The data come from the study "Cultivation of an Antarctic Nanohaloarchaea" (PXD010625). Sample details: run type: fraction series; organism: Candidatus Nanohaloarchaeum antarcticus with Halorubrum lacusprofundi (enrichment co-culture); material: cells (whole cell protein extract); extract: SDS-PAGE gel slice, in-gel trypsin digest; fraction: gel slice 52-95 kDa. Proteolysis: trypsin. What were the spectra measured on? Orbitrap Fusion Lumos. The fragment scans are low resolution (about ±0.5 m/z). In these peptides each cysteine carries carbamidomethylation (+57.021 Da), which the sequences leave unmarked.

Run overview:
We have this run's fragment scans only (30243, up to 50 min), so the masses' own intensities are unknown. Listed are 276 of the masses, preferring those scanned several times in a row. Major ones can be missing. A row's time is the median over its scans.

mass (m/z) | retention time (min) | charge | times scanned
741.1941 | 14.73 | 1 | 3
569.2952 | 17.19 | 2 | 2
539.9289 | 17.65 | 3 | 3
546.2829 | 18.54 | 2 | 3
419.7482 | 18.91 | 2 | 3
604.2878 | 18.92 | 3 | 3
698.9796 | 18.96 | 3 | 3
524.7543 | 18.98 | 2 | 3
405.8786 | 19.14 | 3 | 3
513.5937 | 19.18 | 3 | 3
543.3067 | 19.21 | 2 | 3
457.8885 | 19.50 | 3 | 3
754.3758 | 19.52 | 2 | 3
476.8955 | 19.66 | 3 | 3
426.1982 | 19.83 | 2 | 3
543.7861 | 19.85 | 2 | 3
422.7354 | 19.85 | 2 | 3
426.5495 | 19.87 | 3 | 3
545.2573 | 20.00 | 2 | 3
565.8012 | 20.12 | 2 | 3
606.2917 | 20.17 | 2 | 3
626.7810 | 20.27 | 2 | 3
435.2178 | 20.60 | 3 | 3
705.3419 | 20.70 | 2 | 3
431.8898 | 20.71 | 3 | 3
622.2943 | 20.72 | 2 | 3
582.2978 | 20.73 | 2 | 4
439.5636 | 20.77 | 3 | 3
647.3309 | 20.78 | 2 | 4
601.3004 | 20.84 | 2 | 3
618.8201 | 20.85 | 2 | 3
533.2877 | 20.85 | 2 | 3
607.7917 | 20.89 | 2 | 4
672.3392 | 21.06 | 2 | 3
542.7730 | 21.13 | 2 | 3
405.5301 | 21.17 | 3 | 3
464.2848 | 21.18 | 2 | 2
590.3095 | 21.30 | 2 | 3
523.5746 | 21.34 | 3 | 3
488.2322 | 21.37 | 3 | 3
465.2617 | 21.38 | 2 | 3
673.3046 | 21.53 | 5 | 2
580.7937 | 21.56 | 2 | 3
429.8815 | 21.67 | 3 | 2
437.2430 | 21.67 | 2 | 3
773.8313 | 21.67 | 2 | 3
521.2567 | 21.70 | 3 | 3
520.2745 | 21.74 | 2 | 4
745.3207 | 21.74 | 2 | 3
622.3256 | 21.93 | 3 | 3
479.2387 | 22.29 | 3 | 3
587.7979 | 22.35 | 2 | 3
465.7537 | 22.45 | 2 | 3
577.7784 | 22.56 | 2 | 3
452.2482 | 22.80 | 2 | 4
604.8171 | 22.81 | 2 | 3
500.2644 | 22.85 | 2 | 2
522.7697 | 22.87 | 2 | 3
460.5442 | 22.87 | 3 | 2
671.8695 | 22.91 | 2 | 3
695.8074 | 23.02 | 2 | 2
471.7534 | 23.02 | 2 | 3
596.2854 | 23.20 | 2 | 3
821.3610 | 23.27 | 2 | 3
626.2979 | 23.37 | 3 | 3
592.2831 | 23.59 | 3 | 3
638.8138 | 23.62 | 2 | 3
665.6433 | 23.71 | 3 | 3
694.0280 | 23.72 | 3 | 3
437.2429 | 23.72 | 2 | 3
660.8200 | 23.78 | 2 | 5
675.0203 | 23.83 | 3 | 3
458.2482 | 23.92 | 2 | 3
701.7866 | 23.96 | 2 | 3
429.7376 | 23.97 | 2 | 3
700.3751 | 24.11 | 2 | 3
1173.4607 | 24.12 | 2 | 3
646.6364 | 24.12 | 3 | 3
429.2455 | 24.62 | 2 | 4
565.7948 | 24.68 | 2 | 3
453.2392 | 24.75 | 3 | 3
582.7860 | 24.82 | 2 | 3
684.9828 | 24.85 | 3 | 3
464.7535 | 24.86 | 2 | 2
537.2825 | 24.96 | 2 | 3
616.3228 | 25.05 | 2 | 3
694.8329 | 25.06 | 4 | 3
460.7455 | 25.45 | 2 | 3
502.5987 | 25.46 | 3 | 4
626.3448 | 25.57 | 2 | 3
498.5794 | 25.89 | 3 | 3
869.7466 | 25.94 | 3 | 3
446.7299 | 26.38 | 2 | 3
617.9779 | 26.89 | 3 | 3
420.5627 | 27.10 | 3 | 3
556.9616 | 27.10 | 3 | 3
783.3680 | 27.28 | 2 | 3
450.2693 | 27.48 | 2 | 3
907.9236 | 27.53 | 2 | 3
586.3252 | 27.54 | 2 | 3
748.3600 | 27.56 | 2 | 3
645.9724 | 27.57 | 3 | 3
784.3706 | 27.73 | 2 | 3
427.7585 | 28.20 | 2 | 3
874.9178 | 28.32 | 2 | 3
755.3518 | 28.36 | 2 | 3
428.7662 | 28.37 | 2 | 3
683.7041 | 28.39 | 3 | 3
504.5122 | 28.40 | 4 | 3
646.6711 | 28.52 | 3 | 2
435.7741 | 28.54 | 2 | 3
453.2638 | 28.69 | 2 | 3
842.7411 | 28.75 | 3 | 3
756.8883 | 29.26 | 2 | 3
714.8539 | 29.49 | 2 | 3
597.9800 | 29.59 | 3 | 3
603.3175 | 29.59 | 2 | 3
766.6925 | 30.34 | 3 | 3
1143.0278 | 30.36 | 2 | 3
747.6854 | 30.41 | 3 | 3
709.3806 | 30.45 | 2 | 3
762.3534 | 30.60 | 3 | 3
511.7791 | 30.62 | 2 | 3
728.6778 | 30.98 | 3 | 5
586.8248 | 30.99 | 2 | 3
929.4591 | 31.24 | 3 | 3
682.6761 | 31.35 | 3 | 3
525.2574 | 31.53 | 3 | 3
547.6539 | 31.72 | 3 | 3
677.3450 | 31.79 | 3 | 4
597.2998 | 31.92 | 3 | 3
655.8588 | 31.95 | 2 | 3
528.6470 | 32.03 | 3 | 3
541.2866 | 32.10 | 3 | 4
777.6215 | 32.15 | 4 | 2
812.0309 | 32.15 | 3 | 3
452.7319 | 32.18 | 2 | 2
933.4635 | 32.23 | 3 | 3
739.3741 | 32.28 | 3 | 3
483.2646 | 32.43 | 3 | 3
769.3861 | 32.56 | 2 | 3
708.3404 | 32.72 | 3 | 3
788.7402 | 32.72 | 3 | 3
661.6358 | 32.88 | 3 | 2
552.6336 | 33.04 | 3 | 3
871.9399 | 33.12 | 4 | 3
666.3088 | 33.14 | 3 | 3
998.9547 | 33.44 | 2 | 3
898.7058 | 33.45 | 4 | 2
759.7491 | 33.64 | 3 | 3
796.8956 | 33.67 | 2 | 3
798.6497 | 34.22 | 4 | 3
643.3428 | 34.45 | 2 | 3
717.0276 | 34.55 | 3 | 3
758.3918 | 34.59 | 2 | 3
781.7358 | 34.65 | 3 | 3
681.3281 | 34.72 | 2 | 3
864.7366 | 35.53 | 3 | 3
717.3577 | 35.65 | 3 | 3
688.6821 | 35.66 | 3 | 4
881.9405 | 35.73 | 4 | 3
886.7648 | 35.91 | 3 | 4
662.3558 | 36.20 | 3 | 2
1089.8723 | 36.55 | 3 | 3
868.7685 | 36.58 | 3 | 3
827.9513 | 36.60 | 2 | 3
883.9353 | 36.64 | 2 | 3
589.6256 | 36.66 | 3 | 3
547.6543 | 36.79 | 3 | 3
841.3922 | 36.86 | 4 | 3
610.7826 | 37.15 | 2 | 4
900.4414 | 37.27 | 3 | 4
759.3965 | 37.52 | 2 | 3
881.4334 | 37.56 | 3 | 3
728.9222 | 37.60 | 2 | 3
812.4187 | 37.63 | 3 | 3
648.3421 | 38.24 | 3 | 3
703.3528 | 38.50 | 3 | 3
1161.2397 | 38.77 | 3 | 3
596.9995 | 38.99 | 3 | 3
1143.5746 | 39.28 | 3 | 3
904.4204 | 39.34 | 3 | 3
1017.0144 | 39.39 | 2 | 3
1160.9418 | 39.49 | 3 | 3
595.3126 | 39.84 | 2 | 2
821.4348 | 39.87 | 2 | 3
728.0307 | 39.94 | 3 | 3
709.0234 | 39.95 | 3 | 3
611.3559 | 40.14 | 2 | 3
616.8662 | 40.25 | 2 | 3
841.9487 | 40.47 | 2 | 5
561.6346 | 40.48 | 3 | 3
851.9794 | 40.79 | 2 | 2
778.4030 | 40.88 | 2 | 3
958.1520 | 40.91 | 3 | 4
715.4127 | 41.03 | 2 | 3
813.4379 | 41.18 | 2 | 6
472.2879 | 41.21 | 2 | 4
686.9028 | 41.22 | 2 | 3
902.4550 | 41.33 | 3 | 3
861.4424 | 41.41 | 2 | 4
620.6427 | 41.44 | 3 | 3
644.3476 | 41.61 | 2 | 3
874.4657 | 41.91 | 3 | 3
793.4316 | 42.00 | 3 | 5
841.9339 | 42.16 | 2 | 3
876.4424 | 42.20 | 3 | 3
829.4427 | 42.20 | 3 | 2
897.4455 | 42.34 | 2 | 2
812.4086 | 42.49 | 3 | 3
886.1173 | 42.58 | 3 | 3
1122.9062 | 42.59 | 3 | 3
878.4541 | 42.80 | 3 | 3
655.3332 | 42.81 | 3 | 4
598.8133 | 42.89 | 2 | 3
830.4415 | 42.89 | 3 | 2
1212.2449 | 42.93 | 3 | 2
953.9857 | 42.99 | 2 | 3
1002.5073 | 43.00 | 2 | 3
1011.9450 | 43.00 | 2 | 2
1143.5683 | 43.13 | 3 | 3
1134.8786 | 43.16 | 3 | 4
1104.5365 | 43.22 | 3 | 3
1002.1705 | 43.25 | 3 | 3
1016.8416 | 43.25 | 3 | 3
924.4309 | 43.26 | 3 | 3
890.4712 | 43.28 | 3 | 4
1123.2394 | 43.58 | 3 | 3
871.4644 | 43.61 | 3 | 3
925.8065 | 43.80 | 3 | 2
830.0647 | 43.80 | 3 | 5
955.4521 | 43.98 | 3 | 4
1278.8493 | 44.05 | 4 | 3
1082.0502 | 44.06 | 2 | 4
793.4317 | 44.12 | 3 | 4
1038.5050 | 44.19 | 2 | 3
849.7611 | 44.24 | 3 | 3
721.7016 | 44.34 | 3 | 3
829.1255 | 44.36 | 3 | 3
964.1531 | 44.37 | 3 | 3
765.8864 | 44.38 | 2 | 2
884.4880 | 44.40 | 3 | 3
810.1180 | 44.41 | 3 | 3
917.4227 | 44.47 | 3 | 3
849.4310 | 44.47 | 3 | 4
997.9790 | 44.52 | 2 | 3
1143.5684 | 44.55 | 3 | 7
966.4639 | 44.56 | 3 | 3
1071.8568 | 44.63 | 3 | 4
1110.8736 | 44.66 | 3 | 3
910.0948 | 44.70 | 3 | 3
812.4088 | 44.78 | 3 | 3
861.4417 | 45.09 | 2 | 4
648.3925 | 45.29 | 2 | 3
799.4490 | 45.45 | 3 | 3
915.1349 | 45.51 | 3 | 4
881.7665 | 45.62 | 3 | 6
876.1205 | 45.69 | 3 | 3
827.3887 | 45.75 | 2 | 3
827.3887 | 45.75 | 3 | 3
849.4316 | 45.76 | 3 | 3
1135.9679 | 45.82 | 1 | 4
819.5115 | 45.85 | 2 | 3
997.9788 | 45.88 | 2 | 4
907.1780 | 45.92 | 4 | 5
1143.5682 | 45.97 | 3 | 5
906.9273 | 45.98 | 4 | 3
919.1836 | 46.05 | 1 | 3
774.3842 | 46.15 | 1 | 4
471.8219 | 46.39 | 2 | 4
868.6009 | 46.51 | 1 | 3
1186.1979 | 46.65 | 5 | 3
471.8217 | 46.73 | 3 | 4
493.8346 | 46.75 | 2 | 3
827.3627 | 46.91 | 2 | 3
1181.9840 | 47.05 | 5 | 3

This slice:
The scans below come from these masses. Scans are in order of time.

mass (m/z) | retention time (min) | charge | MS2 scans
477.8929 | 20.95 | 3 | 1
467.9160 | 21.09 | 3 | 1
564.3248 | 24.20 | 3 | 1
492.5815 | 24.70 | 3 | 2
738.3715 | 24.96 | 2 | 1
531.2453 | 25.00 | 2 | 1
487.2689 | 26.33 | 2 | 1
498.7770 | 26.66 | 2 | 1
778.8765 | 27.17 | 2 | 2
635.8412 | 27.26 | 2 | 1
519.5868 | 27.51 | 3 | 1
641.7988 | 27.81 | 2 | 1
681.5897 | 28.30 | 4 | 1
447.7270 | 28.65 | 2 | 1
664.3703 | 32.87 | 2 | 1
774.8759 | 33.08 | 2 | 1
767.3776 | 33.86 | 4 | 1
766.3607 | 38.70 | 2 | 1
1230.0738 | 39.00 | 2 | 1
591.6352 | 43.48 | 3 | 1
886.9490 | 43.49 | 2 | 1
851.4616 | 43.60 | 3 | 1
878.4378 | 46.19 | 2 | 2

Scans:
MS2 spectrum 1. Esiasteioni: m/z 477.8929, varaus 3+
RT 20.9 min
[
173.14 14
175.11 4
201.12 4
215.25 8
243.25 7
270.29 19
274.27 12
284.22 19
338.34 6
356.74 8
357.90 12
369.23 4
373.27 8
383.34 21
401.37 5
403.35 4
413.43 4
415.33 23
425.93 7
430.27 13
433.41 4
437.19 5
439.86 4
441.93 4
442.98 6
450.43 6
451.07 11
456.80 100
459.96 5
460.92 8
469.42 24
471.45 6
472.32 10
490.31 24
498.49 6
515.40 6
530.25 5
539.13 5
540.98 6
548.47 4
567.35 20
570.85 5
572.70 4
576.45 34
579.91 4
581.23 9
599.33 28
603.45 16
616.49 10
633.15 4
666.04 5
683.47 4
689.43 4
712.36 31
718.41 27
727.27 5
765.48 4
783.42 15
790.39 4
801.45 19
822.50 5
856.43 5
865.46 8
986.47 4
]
Candidate sequences:
1) RTDGHM[+15.9949]DISEVR [0.99]
Labelled peaks: 175.11 y1, 274.27 y2, 403.35 y3, 490.31 y4, 603.45 y5, 718.41 y6, 865.46 y7, 433.41 y7++, 530.25 y9++, 373.27 b3, 430.27 b4, 567.35 b5, 284.22 b5++, 357.90 b6++, 415.33 b7++, 515.40 b9++, 579.91 b10++

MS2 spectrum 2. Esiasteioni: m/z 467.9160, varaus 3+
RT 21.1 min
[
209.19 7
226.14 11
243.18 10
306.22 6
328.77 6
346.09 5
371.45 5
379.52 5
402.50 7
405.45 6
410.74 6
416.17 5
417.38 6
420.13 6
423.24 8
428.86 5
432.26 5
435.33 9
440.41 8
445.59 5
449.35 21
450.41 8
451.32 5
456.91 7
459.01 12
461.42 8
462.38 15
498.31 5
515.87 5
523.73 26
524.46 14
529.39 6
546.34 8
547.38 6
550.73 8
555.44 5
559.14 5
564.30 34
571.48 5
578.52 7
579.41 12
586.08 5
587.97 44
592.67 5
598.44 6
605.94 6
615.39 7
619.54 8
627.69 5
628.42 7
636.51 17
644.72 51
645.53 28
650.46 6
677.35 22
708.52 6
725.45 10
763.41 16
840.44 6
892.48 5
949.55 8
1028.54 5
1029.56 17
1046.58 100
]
Candidate sequences:
1) INKPGSQLDSSQK [0.99]
Labelled peaks: 449.35 y4, 564.30 y5, 677.35 y6, 892.48 y8, 949.55 y9, 1046.58 y10, 523.73 y10++, 587.97 y11++, 644.72 y12++, 725.45 b7, 628.42 b12++, 432.26 y4-NH3, 546.34 y5-H2O, 1028.54 y10-H2O, 1029.56 y10-NH3, 435.33 b4-H2O, 619.54 b12-H2O++, 579.41 b6-H2O or y11-NH3++, 450.41 y4 M+1

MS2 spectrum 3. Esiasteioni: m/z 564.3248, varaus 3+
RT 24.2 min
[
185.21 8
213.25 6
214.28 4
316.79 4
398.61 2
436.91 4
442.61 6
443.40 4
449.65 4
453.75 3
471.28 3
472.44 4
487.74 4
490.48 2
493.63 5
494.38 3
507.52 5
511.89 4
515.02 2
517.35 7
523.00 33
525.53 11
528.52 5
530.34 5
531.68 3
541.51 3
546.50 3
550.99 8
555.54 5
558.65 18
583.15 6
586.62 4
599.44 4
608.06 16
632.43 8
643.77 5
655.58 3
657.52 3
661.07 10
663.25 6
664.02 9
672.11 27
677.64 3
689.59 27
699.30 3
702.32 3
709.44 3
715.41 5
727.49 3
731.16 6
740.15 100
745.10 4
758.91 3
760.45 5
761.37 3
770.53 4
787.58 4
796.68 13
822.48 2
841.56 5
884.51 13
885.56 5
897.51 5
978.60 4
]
Candidate sequences:
1) VLTGGVDAHALEKPKR [0.99]
Labelled peaks: 657.52 y5, 770.53 y6, 841.56 y7, 978.60 y8, 525.53 y9++, 632.43 y11++, 661.07 y12++, 689.59 y13++, 740.15 y14++, 796.68 y15++, 213.25 b2, 185.21 a2, 558.65 p-H2O+++

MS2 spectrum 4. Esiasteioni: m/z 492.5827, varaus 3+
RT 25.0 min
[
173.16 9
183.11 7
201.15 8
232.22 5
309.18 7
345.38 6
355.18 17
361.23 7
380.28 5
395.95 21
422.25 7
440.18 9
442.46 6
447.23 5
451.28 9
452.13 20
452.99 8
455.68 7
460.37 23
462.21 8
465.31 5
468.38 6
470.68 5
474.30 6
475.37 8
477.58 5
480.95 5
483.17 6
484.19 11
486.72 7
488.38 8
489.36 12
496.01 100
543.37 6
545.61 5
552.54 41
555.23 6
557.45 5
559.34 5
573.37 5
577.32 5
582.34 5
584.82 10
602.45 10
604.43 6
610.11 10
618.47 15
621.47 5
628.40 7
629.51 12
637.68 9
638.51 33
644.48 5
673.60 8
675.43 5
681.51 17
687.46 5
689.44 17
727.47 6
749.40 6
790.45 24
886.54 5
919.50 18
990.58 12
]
Candidate sequences:
1) EAGDIAETSLKEGR [0.99]
Labelled peaks: 232.22 y2, 361.23 y3, 489.36 y4, 602.45 y5, 689.44 y6, 790.45 y7, 395.95 y7++, 919.50 y8, 460.37 y8++, 990.58 y9, 496.01 y9++, 552.54 y10++, 610.11 y11++, 638.51 y12++, 201.15 b2, 557.45 b6, 451.28 y8-H2O++, 629.51 y12-H2O++, 183.11 b2-H2O, 355.18 b4-H2O, 173.16 a2

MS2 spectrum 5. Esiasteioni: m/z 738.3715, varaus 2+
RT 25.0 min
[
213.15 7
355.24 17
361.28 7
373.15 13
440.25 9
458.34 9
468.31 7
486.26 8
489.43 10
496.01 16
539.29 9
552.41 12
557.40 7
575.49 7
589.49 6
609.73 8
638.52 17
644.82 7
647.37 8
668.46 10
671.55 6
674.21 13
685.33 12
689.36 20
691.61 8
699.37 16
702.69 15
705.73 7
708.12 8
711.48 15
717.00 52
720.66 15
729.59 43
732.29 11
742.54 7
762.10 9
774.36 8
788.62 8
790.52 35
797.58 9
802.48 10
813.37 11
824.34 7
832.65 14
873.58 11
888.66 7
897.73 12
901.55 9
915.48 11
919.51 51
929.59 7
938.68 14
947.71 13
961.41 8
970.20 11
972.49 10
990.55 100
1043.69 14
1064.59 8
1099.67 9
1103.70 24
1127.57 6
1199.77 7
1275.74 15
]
Same neutral mass as scan 4, in a different charge state and at about the same time. Recurring here: that scan's y6, y7, y8, y9, y9++, y10++, y11++ and y12++.
Candidate sequences:
1) EAGDIAETSLKEGR [0.99]
Labelled peaks: 361.28 y3, 489.43 y4, 689.36 y6, 790.52 y7, 919.51 y8, 990.55 y9, 496.01 y9++, 1103.70 y10, 552.41 y10++, 609.73 y11++, 1275.74 y12, 638.52 y12++, 674.21 y13++, 373.15 b4, 486.26 b5, 557.40 b6, 671.55 y6-H2O, 901.55 y8-H2O, 972.49 y9-H2O, 355.24 b4-H2O, 468.31 b5-H2O, 539.29 b6-H2O, 668.46 b7-H2O, 458.34 a5, 729.59 p-H2O++

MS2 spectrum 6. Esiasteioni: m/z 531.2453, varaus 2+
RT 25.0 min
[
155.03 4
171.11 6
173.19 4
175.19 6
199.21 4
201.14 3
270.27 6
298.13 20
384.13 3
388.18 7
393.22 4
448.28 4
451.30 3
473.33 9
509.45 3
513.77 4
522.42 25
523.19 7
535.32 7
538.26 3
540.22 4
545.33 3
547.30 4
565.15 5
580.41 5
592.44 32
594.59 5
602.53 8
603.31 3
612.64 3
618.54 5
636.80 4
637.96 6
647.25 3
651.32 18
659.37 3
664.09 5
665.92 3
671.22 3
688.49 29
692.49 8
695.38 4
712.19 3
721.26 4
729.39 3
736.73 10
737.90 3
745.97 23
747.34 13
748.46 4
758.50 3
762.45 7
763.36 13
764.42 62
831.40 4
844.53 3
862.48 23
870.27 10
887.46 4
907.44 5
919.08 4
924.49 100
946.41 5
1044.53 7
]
Candidate sequences:
1) HCLEAFER [0.99]
Labelled peaks: 175.19 y1, 451.30 y3, 651.32 y5, 764.42 y6, 924.49 y7, 298.13 b2, 540.22 b4, 758.50 b6, 887.46 b7, 747.34 y6-NH3, 907.44 y7-NH3, 393.22 b3-H2O, 748.46 y6-NH3 M+1

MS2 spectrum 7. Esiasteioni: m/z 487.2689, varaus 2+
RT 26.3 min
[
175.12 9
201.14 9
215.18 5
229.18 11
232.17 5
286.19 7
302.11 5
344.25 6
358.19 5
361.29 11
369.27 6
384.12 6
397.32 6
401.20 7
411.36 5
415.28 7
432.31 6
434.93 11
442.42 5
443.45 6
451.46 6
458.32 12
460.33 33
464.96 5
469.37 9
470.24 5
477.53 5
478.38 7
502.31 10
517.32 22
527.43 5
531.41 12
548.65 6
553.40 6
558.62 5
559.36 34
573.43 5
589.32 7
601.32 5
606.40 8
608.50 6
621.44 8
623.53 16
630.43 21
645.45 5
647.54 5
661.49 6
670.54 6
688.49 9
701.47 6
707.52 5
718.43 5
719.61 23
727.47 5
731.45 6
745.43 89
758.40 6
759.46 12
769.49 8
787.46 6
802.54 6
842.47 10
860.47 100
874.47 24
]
Candidate sequences:
1) IDGEVVSVR [0.99]
Labelled peaks: 175.12 y1, 361.29 y3, 460.33 y4, 559.36 y5, 688.49 y6, 745.43 y7, 860.47 y8, 229.18 b2, 286.19 b3, 415.28 b4, 344.25 y3-NH3, 727.47 y7-H2O, 842.47 y8-H2O, 201.14 a2

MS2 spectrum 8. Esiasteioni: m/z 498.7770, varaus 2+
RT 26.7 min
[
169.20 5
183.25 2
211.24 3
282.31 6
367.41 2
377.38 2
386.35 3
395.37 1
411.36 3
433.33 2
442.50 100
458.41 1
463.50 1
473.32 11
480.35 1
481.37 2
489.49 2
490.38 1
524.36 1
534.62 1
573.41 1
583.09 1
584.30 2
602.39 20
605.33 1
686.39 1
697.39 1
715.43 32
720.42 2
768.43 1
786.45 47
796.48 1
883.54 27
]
Candidate sequences:
1) IPALESGGPR [0.99]
Labelled peaks: 386.35 y4, 473.32 y5, 602.39 y6, 715.43 y7, 786.45 y8, 883.54 y9, 442.50 y9++, 211.24 b2, 282.31 b3, 524.36 b5, 183.25 a2

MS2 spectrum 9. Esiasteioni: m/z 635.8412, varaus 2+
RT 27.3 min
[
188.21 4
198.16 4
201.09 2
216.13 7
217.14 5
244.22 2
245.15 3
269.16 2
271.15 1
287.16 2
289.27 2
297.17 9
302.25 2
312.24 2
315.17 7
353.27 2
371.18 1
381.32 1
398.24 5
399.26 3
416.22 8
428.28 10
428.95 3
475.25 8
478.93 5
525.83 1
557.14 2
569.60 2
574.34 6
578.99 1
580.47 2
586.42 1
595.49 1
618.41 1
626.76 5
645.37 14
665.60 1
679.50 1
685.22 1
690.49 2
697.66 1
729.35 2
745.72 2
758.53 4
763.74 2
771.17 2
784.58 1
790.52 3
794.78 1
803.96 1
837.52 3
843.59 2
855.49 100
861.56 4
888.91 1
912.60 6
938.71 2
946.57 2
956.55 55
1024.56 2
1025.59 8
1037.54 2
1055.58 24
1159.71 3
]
Candidate sequences:
1) NTVTPIAVGENR [0.99]
Labelled peaks: 475.25 y4, 574.34 y5, 645.37 y6, 758.53 y7, 855.49 y8, 428.28 y8++, 956.55 y9, 478.93 y9++, 1055.58 y10, 216.13 b2, 315.17 b3, 416.22 b4, 837.52 y8-H2O, 198.16 b2-H2O, 297.17 b3-H2O, 398.24 b4-H2O, 188.21 a2

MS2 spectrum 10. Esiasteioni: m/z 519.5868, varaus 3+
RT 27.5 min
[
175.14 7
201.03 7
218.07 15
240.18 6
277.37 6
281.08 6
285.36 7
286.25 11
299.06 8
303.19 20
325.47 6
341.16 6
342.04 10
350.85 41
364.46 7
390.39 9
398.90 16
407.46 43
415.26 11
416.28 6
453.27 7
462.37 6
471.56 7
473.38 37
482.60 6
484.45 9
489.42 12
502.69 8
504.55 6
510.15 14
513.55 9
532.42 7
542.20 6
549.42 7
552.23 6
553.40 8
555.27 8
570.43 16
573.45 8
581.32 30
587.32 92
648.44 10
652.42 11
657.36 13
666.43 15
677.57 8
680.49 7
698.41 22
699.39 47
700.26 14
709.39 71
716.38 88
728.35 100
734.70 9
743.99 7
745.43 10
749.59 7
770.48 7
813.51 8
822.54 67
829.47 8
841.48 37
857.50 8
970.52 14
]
Candidate sequences:
1) ADEHQFIENGLQR [0.99]
Labelled peaks: 175.14 y1, 303.19 y2, 473.38 y4, 587.32 y5, 716.38 y6, 829.47 y7, 415.26 y7++, 453.27 b4, 581.32 b5, 728.35 b6, 841.48 b7, 970.52 b8, 286.25 y2-NH3, 570.43 y5-NH3, 698.41 y6-H2O

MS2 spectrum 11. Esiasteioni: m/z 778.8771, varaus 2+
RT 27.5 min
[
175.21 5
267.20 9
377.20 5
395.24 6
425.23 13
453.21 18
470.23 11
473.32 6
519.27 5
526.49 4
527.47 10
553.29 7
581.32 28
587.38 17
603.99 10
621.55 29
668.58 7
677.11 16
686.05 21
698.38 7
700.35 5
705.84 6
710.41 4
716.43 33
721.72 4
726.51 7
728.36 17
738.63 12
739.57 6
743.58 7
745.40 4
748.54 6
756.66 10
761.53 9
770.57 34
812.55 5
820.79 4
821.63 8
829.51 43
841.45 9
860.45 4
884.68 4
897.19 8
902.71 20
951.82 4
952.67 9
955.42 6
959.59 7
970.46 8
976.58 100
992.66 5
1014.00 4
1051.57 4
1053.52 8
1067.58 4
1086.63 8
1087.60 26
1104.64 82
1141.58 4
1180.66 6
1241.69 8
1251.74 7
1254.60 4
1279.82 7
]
Same neutral mass as scan 10, in a different charge state and at about the same time. Shared peaks include that scan's b6, b7, b8, y1, y4, y5, y6 and y7.
Candidate sequences:
1) ADEHQFIENGLQR [0.99]
Labelled peaks: 175.21 y1, 473.32 y4, 587.38 y5, 716.43 y6, 829.51 y7, 976.58 y8, 1104.64 y9, 1241.69 y10, 621.55 y10++, 686.05 y11++, 743.58 y12++, 453.21 b4, 581.32 b5, 728.36 b6, 841.45 b7, 970.46 b8, 1141.58 b10, 1254.60 b11, 698.38 y6-H2O, 812.55 y7-NH3, 959.59 y8-NH3, 1086.63 y9-H2O, 1087.60 y9-NH3, 677.11 y11-H2O++, 710.41 b6-H2O, 1067.58 b9-NH3, 425.23 a4, 553.29 a5, 700.35 a6

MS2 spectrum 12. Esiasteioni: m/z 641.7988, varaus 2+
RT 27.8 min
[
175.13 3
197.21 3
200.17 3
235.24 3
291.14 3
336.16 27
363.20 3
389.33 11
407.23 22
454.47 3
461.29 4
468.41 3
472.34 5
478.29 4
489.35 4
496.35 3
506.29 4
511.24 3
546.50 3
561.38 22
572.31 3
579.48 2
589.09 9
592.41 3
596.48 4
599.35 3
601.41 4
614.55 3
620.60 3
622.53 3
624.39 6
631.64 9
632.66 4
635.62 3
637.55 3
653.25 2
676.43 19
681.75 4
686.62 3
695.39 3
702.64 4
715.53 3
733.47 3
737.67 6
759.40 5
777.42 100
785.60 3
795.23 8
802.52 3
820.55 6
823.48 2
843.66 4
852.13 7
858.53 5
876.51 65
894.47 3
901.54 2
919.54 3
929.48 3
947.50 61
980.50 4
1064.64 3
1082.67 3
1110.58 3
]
Candidate sequences:
1) N[+0.9840]GYAVTDGDLTR [0.98]
Labelled peaks: 175.13 y1, 389.33 y3, 561.38 y5, 676.43 y6, 777.42 y7, 876.51 y8, 947.50 y9, 1110.58 y10, 336.16 b3, 407.23 b4, 506.29 b5, 894.47 b9, 759.40 y7-H2O, 858.53 y8-H2O, 929.48 y9-H2O, 489.35 b5-NH3, 478.29 a5

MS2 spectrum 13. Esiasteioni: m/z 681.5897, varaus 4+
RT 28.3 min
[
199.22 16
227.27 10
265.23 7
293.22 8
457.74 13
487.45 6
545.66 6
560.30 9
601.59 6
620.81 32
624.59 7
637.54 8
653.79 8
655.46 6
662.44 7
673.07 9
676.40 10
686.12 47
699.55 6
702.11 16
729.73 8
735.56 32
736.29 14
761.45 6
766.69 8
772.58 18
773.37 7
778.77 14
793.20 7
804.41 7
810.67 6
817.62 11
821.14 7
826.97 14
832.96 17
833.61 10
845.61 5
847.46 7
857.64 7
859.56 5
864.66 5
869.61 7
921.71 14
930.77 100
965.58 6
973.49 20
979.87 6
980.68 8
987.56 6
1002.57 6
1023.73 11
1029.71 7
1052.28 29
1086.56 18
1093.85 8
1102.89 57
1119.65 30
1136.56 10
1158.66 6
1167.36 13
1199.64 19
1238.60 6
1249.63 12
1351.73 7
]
Candidate sequences: not identified

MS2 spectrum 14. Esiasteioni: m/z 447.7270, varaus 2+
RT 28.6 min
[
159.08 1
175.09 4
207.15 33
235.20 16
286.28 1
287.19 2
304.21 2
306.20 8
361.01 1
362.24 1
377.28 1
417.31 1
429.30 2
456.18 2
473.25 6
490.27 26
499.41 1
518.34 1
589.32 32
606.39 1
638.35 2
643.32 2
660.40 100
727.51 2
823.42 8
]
Candidate sequences:
1) AYAVWER [0.99]
Labelled peaks: 175.09 y1, 304.21 y2, 490.27 y3, 589.32 y4, 660.40 y5, 823.42 y6, 235.20 b2, 306.20 b3, 287.19 y2-NH3, 473.25 y3-NH3, 207.15 a2, 159.08 imm. W

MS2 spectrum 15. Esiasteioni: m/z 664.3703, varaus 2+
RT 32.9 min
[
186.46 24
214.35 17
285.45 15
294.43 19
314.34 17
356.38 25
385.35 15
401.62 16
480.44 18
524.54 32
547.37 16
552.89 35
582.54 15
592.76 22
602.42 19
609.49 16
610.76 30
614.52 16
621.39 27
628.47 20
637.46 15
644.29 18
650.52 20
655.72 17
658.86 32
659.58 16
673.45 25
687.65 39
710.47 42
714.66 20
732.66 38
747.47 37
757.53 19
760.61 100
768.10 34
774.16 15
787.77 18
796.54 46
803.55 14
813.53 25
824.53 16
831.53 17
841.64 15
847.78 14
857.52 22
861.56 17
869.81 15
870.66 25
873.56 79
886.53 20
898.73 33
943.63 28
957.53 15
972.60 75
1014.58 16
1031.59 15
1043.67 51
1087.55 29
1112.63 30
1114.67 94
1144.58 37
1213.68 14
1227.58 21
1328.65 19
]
Candidate sequences:
1) NVAAVLSAENLAR [0.99]
Labelled peaks: 602.42 y5, 673.45 y6, 760.61 y7, 873.56 y8, 972.60 y9, 1043.67 y10, 1114.67 y11, 1213.68 y12, 356.38 b4, 637.46 b7-H2O, 655.72 p-H2O++

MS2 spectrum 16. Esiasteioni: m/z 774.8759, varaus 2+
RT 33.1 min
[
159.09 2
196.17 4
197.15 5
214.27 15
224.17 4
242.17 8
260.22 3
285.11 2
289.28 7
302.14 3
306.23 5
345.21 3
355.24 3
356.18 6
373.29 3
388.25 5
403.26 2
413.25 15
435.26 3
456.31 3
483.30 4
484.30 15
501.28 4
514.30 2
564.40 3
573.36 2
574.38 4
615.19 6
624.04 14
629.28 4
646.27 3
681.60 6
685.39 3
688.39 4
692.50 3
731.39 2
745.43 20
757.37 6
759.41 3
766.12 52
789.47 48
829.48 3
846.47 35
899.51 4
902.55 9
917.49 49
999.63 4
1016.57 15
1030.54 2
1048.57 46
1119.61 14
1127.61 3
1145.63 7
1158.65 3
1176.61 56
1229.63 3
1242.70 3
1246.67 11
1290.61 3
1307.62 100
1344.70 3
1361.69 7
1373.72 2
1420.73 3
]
Candidate sequences:
1) QIMGAMATGNWVGGR [0.99]
Labelled peaks: 289.28 y3, 388.25 y4, 574.38 y5, 688.39 y6, 745.43 y7, 846.47 y8, 917.49 y9, 1048.57 y10, 1119.61 y11, 1176.61 y12, 1307.62 y13, 1420.73 y14, 242.17 b2, 501.28 b5, 829.48 y8-NH3, 899.51 y9-H2O, 1030.54 y10-H2O, 1158.65 y12-H2O, 1290.61 y13-NH3, 224.17 b2-H2O, 355.24 b3-H2O, 356.18 b3-NH3, 413.25 b4-NH3, 483.30 b5-H2O, 484.30 b5-NH3, 685.39 b7-H2O, 1242.70 b12-H2O, 345.21 a3, 214.27 a2 or y2-H2O, 766.12 p-H2O++, 159.09 imm. W

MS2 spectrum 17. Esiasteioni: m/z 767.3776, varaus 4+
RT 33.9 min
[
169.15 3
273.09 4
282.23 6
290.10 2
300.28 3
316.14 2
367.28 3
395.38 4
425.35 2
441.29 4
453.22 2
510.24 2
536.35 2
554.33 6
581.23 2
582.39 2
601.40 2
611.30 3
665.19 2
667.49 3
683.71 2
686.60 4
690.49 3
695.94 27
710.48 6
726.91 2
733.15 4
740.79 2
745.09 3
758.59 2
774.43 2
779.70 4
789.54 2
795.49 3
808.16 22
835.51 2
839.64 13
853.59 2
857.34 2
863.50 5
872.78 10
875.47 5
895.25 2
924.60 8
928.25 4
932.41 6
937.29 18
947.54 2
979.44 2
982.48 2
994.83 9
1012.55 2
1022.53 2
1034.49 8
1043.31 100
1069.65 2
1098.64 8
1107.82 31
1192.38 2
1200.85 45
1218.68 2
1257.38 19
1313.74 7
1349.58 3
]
Candidate sequences:
1) SGQPAIIWEPDEEGGE[+14.0157]NRVITYGELHR [0.45]
2) SGQPAIIWEPDEEGGENR[+14.0157]VITYGELHR [0.35]
The site of the modification is ambiguous.
Labelled peaks (first sequence): 611.30 y5, 774.43 y6, 875.47 y7, 779.70 y13++, 808.16 y14++, 872.78 y15++, 937.29 y16++, 994.83 y17++, 1043.31 y18++, 695.94 y18+++, 1107.82 y19++, 1200.85 y20++, 1313.74 y22++, 273.09 b3, 441.29 b5, 667.49 b7, 982.48 b9, 726.91 b13++, 863.50 y15-H2O++, 1098.64 y19-H2O++, 1257.38 y21++ or b23++

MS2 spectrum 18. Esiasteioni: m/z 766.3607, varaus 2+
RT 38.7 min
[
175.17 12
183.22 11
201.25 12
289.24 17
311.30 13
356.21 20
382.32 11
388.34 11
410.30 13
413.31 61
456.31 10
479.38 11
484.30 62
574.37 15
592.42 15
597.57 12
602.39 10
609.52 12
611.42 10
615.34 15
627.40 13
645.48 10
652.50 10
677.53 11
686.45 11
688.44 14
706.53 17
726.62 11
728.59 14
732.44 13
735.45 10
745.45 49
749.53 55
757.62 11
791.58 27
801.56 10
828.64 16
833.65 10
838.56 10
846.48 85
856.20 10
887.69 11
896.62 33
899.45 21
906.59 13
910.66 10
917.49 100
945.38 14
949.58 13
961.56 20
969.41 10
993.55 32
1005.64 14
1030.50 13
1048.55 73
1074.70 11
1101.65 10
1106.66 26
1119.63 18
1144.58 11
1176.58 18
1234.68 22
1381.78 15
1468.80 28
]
Against scan 16, this peptide measures about 17.03 Da lighter. Recurring here: scan 16's y5, y6, y7, y8, y9, y10, y11 and y12. Shifted by that mass: that scan's b5 to 484.30.
Candidate sequences:
1) [-17.0265]-QIMGAMATGNWVGGR [0.99]
Labelled peaks: 175.17 y1, 289.24 y3, 388.34 y4, 574.37 y5, 688.44 y6, 745.45 y7, 846.48 y8, 917.49 y9, 1048.55 y10, 1119.63 y11, 1176.58 y12, 356.21 b3, 413.31 b4, 484.30 b5, 615.34 b6, 686.45 b7, 1144.58 b11, 456.31 a5, 757.62 p-H2O++

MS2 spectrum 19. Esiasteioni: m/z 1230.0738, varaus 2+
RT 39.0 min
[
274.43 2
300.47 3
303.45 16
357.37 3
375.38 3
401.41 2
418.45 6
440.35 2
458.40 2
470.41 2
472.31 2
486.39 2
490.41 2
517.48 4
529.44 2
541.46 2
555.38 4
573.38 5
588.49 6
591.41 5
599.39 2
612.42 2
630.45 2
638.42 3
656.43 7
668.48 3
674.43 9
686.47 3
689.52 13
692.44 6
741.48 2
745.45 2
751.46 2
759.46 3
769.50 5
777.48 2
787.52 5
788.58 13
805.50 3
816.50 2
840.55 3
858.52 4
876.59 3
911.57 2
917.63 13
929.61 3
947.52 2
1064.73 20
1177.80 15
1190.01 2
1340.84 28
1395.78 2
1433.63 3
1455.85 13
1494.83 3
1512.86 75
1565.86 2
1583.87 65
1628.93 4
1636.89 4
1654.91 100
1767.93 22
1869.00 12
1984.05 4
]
Candidate sequences:
1) TSETGDTIAAGDYLFEVTAVDGAR [0.90]
Labelled peaks: 303.45 y3, 418.45 y4, 517.48 y5, 588.49 y6, 689.52 y7, 788.58 y8, 917.63 y9, 1064.73 y10, 1177.80 y11, 1340.84 y12, 1455.85 y13, 1512.86 y14, 1583.87 y15, 1654.91 y16, 1767.93 y17, 1869.00 y18, 1984.05 y19, 591.41 b6, 692.44 b7, 805.50 b8, 876.59 b9, 947.52 b10, 1395.78 b14, 1494.83 y14-H2O, 1565.86 y15-H2O, 1636.89 y16-H2O, 458.40 b5-H2O, 573.38 b6-H2O, 674.43 b7-H2O, 787.52 b8-H2O, 858.52 b9-H2O, 929.61 b10-H2O, 777.48 a8

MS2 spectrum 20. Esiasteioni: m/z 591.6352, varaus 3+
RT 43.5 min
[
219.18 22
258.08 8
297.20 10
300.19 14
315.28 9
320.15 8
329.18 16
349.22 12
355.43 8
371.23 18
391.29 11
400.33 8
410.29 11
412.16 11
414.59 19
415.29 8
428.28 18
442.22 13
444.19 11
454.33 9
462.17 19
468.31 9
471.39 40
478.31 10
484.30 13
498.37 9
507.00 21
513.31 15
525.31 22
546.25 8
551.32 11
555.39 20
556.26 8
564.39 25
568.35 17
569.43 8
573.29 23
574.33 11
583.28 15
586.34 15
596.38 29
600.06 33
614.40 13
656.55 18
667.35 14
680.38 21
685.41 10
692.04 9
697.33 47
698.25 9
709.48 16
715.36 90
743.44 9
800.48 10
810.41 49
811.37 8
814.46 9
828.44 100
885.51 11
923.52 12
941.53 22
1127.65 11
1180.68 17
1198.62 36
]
Candidate sequences:
1) QAEVGTEIIADAIAATAE [0.99]
Labelled peaks: 219.18 y2, 320.15 y3, 391.29 y4, 462.17 y5, 329.18 b3, 428.28 b4, 586.34 b6, 715.36 b7, 828.44 b8, 941.53 b9, 471.39 b9++, 507.00 b10++, 1127.65 b11, 564.39 b11++, 1198.62 b12, 600.06 b12++, 656.55 b13++, 692.04 b14++, 444.19 y5-H2O, 410.29 b4-H2O, 568.35 b6-H2O, 697.33 b7-H2O, 810.41 b8-H2O, 923.52 b9-H2O, 555.39 b11-H2O++, 400.33 a4, 800.48 a8, 569.43 b6-H2O M+1, 698.25 b7-H2O M+1

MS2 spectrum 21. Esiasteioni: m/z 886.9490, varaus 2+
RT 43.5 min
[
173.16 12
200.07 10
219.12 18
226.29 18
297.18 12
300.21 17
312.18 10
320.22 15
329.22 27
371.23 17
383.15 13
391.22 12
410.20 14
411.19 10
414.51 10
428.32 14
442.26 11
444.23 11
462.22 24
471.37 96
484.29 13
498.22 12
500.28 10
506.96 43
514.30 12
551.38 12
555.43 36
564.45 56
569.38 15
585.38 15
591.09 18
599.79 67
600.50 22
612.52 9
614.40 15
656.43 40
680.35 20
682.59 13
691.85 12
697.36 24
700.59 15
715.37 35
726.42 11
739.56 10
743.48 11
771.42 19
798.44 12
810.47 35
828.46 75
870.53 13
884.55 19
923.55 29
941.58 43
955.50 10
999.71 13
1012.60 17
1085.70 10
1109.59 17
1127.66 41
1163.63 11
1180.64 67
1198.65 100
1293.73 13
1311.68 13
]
The same neutral mass as scan 20, in a different charge state and at about the same time. Recurring here: that scan's b8, b9, b11, b12, y2, y3, y4 and y5.
Candidate sequences:
1) QAEVGTEIIADAIAATAE [0.99]
Labelled peaks: 219.12 y2, 320.22 y3, 391.22 y4, 462.22 y5, 200.07 b2, 329.22 b3, 428.32 b4, 715.37 b7, 828.46 b8, 941.58 b9, 1012.60 b10, 1127.66 b11, 1198.65 b12, 1311.68 b13, 444.23 y5-H2O, 312.18 b3-NH3, 410.20 b4-H2O, 569.38 b6-NH3, 697.36 b7-H2O, 810.47 b8-H2O, 923.55 b9-H2O, 1109.59 b11-H2O, 1180.64 b12-H2O, 1293.73 b13-H2O

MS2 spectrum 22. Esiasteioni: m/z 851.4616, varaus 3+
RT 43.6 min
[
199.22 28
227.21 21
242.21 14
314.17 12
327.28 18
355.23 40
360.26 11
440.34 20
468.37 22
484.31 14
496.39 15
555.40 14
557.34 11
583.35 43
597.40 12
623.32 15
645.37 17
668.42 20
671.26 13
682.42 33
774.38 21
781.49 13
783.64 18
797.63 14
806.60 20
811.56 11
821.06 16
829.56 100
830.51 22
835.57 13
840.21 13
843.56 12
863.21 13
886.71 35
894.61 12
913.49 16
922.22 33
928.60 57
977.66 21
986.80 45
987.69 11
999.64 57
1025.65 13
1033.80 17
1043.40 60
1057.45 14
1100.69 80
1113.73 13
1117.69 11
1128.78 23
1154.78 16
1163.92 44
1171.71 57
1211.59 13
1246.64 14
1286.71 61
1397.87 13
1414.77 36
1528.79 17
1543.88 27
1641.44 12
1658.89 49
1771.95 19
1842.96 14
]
Candidate sequences:
1) IIAGILEALDEQDATAVFVSHLAR [0.99]
Labelled peaks: 496.39 y4, 583.35 y5, 682.42 y6, 829.56 y7, 928.60 y8, 999.64 y9, 1100.69 y10, 1171.71 y11, 1286.71 y12, 1414.77 y13, 1543.88 y14, 1658.89 y15, 1771.95 y16, 886.71 y16++, 1842.96 y17, 922.22 y17++, 986.80 y18++, 1043.40 y19++, 1163.92 y22++, 227.21 b2, 355.23 b4, 468.37 b5, 781.49 b8, 894.61 b9, 811.56 y7-H2O, 821.06 y15-H2O++, 977.66 y18-H2O++, 199.22 a2, 327.28 a4, 440.34 a5, 830.51 y7 M+1

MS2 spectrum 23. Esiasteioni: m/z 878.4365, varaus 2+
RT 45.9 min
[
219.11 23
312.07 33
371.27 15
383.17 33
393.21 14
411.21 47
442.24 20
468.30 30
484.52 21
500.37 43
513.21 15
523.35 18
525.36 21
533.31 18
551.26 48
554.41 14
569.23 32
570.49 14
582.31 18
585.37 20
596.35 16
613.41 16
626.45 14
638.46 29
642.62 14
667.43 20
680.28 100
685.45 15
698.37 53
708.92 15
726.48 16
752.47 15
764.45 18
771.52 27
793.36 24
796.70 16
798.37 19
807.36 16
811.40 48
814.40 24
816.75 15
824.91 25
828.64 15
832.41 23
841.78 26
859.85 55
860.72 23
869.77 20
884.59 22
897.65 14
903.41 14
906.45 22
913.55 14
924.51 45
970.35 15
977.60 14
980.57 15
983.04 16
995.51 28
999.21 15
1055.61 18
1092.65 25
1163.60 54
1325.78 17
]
Compared with scan 21, this peptide measures about 17.02 Da lighter. The peaks in common include that scan's y2. Moved by the same mass: that scan's b3 to 312.07, b4 to 411.21, b7 to 698.37, b8 to 811.40, b9 to 924.51.
Candidate sequences:
1) [-17.0265]-QAEVGTEIIADAIAATAE [0.99]
Labelled peaks: 219.11 y2, 832.41 y9, 312.07 b3, 411.21 b4, 468.30 b5, 569.23 b6, 698.37 b7, 811.40 b8, 924.51 b9, 995.51 b10, 814.40 y9-H2O, 393.21 b4-H2O, 551.26 b6-H2O, 680.28 b7-H2O, 793.36 b8-H2O, 906.45 b9-H2O, 977.60 b10-H2O, 1163.60 b12-H2O, 383.17 a4

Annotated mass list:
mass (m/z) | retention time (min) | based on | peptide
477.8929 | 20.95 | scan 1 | RTDGHM[+15.9949]DISEVR
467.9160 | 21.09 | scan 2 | INKPGSQLDSSQK
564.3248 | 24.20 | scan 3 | VLTGGVDAHALEKPKR
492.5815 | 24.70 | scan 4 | EAGDIAETSLKEGR
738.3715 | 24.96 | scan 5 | EAGDIAETSLKEGR
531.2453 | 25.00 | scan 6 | HCLEAFER
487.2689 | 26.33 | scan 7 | IDGEVVSVR
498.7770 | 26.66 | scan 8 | IPALESGGPR
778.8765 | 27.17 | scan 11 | ADEHQFIENGLQR
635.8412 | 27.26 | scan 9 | NTVTPIAVGENR
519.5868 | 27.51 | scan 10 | ADEHQFIENGLQR
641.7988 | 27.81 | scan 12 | N[+0.9840]GYAVTDGDLTR
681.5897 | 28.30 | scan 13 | no label
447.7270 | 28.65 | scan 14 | AYAVWER
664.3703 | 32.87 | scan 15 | NVAAVLSAENLAR
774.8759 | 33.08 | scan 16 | QIMGAMATGNWVGGR
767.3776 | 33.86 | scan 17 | SGQPAIIWEPDEEGGE[+14.0157]NRVITYGELHR (site uncertain)
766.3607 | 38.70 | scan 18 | [-17.0265]-QIMGAMATGNWVGGR
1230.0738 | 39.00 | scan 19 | TSETGDTIAAGDYLFEVTAVDGAR
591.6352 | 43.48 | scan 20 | QAEVGTEIIADAIAATAE
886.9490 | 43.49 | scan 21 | QAEVGTEIIADAIAATAE
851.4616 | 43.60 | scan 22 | IIAGILEALDEQDATAVFVSHLAR
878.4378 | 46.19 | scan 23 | [-17.0265]-QAEVGTEIIADAIAATAE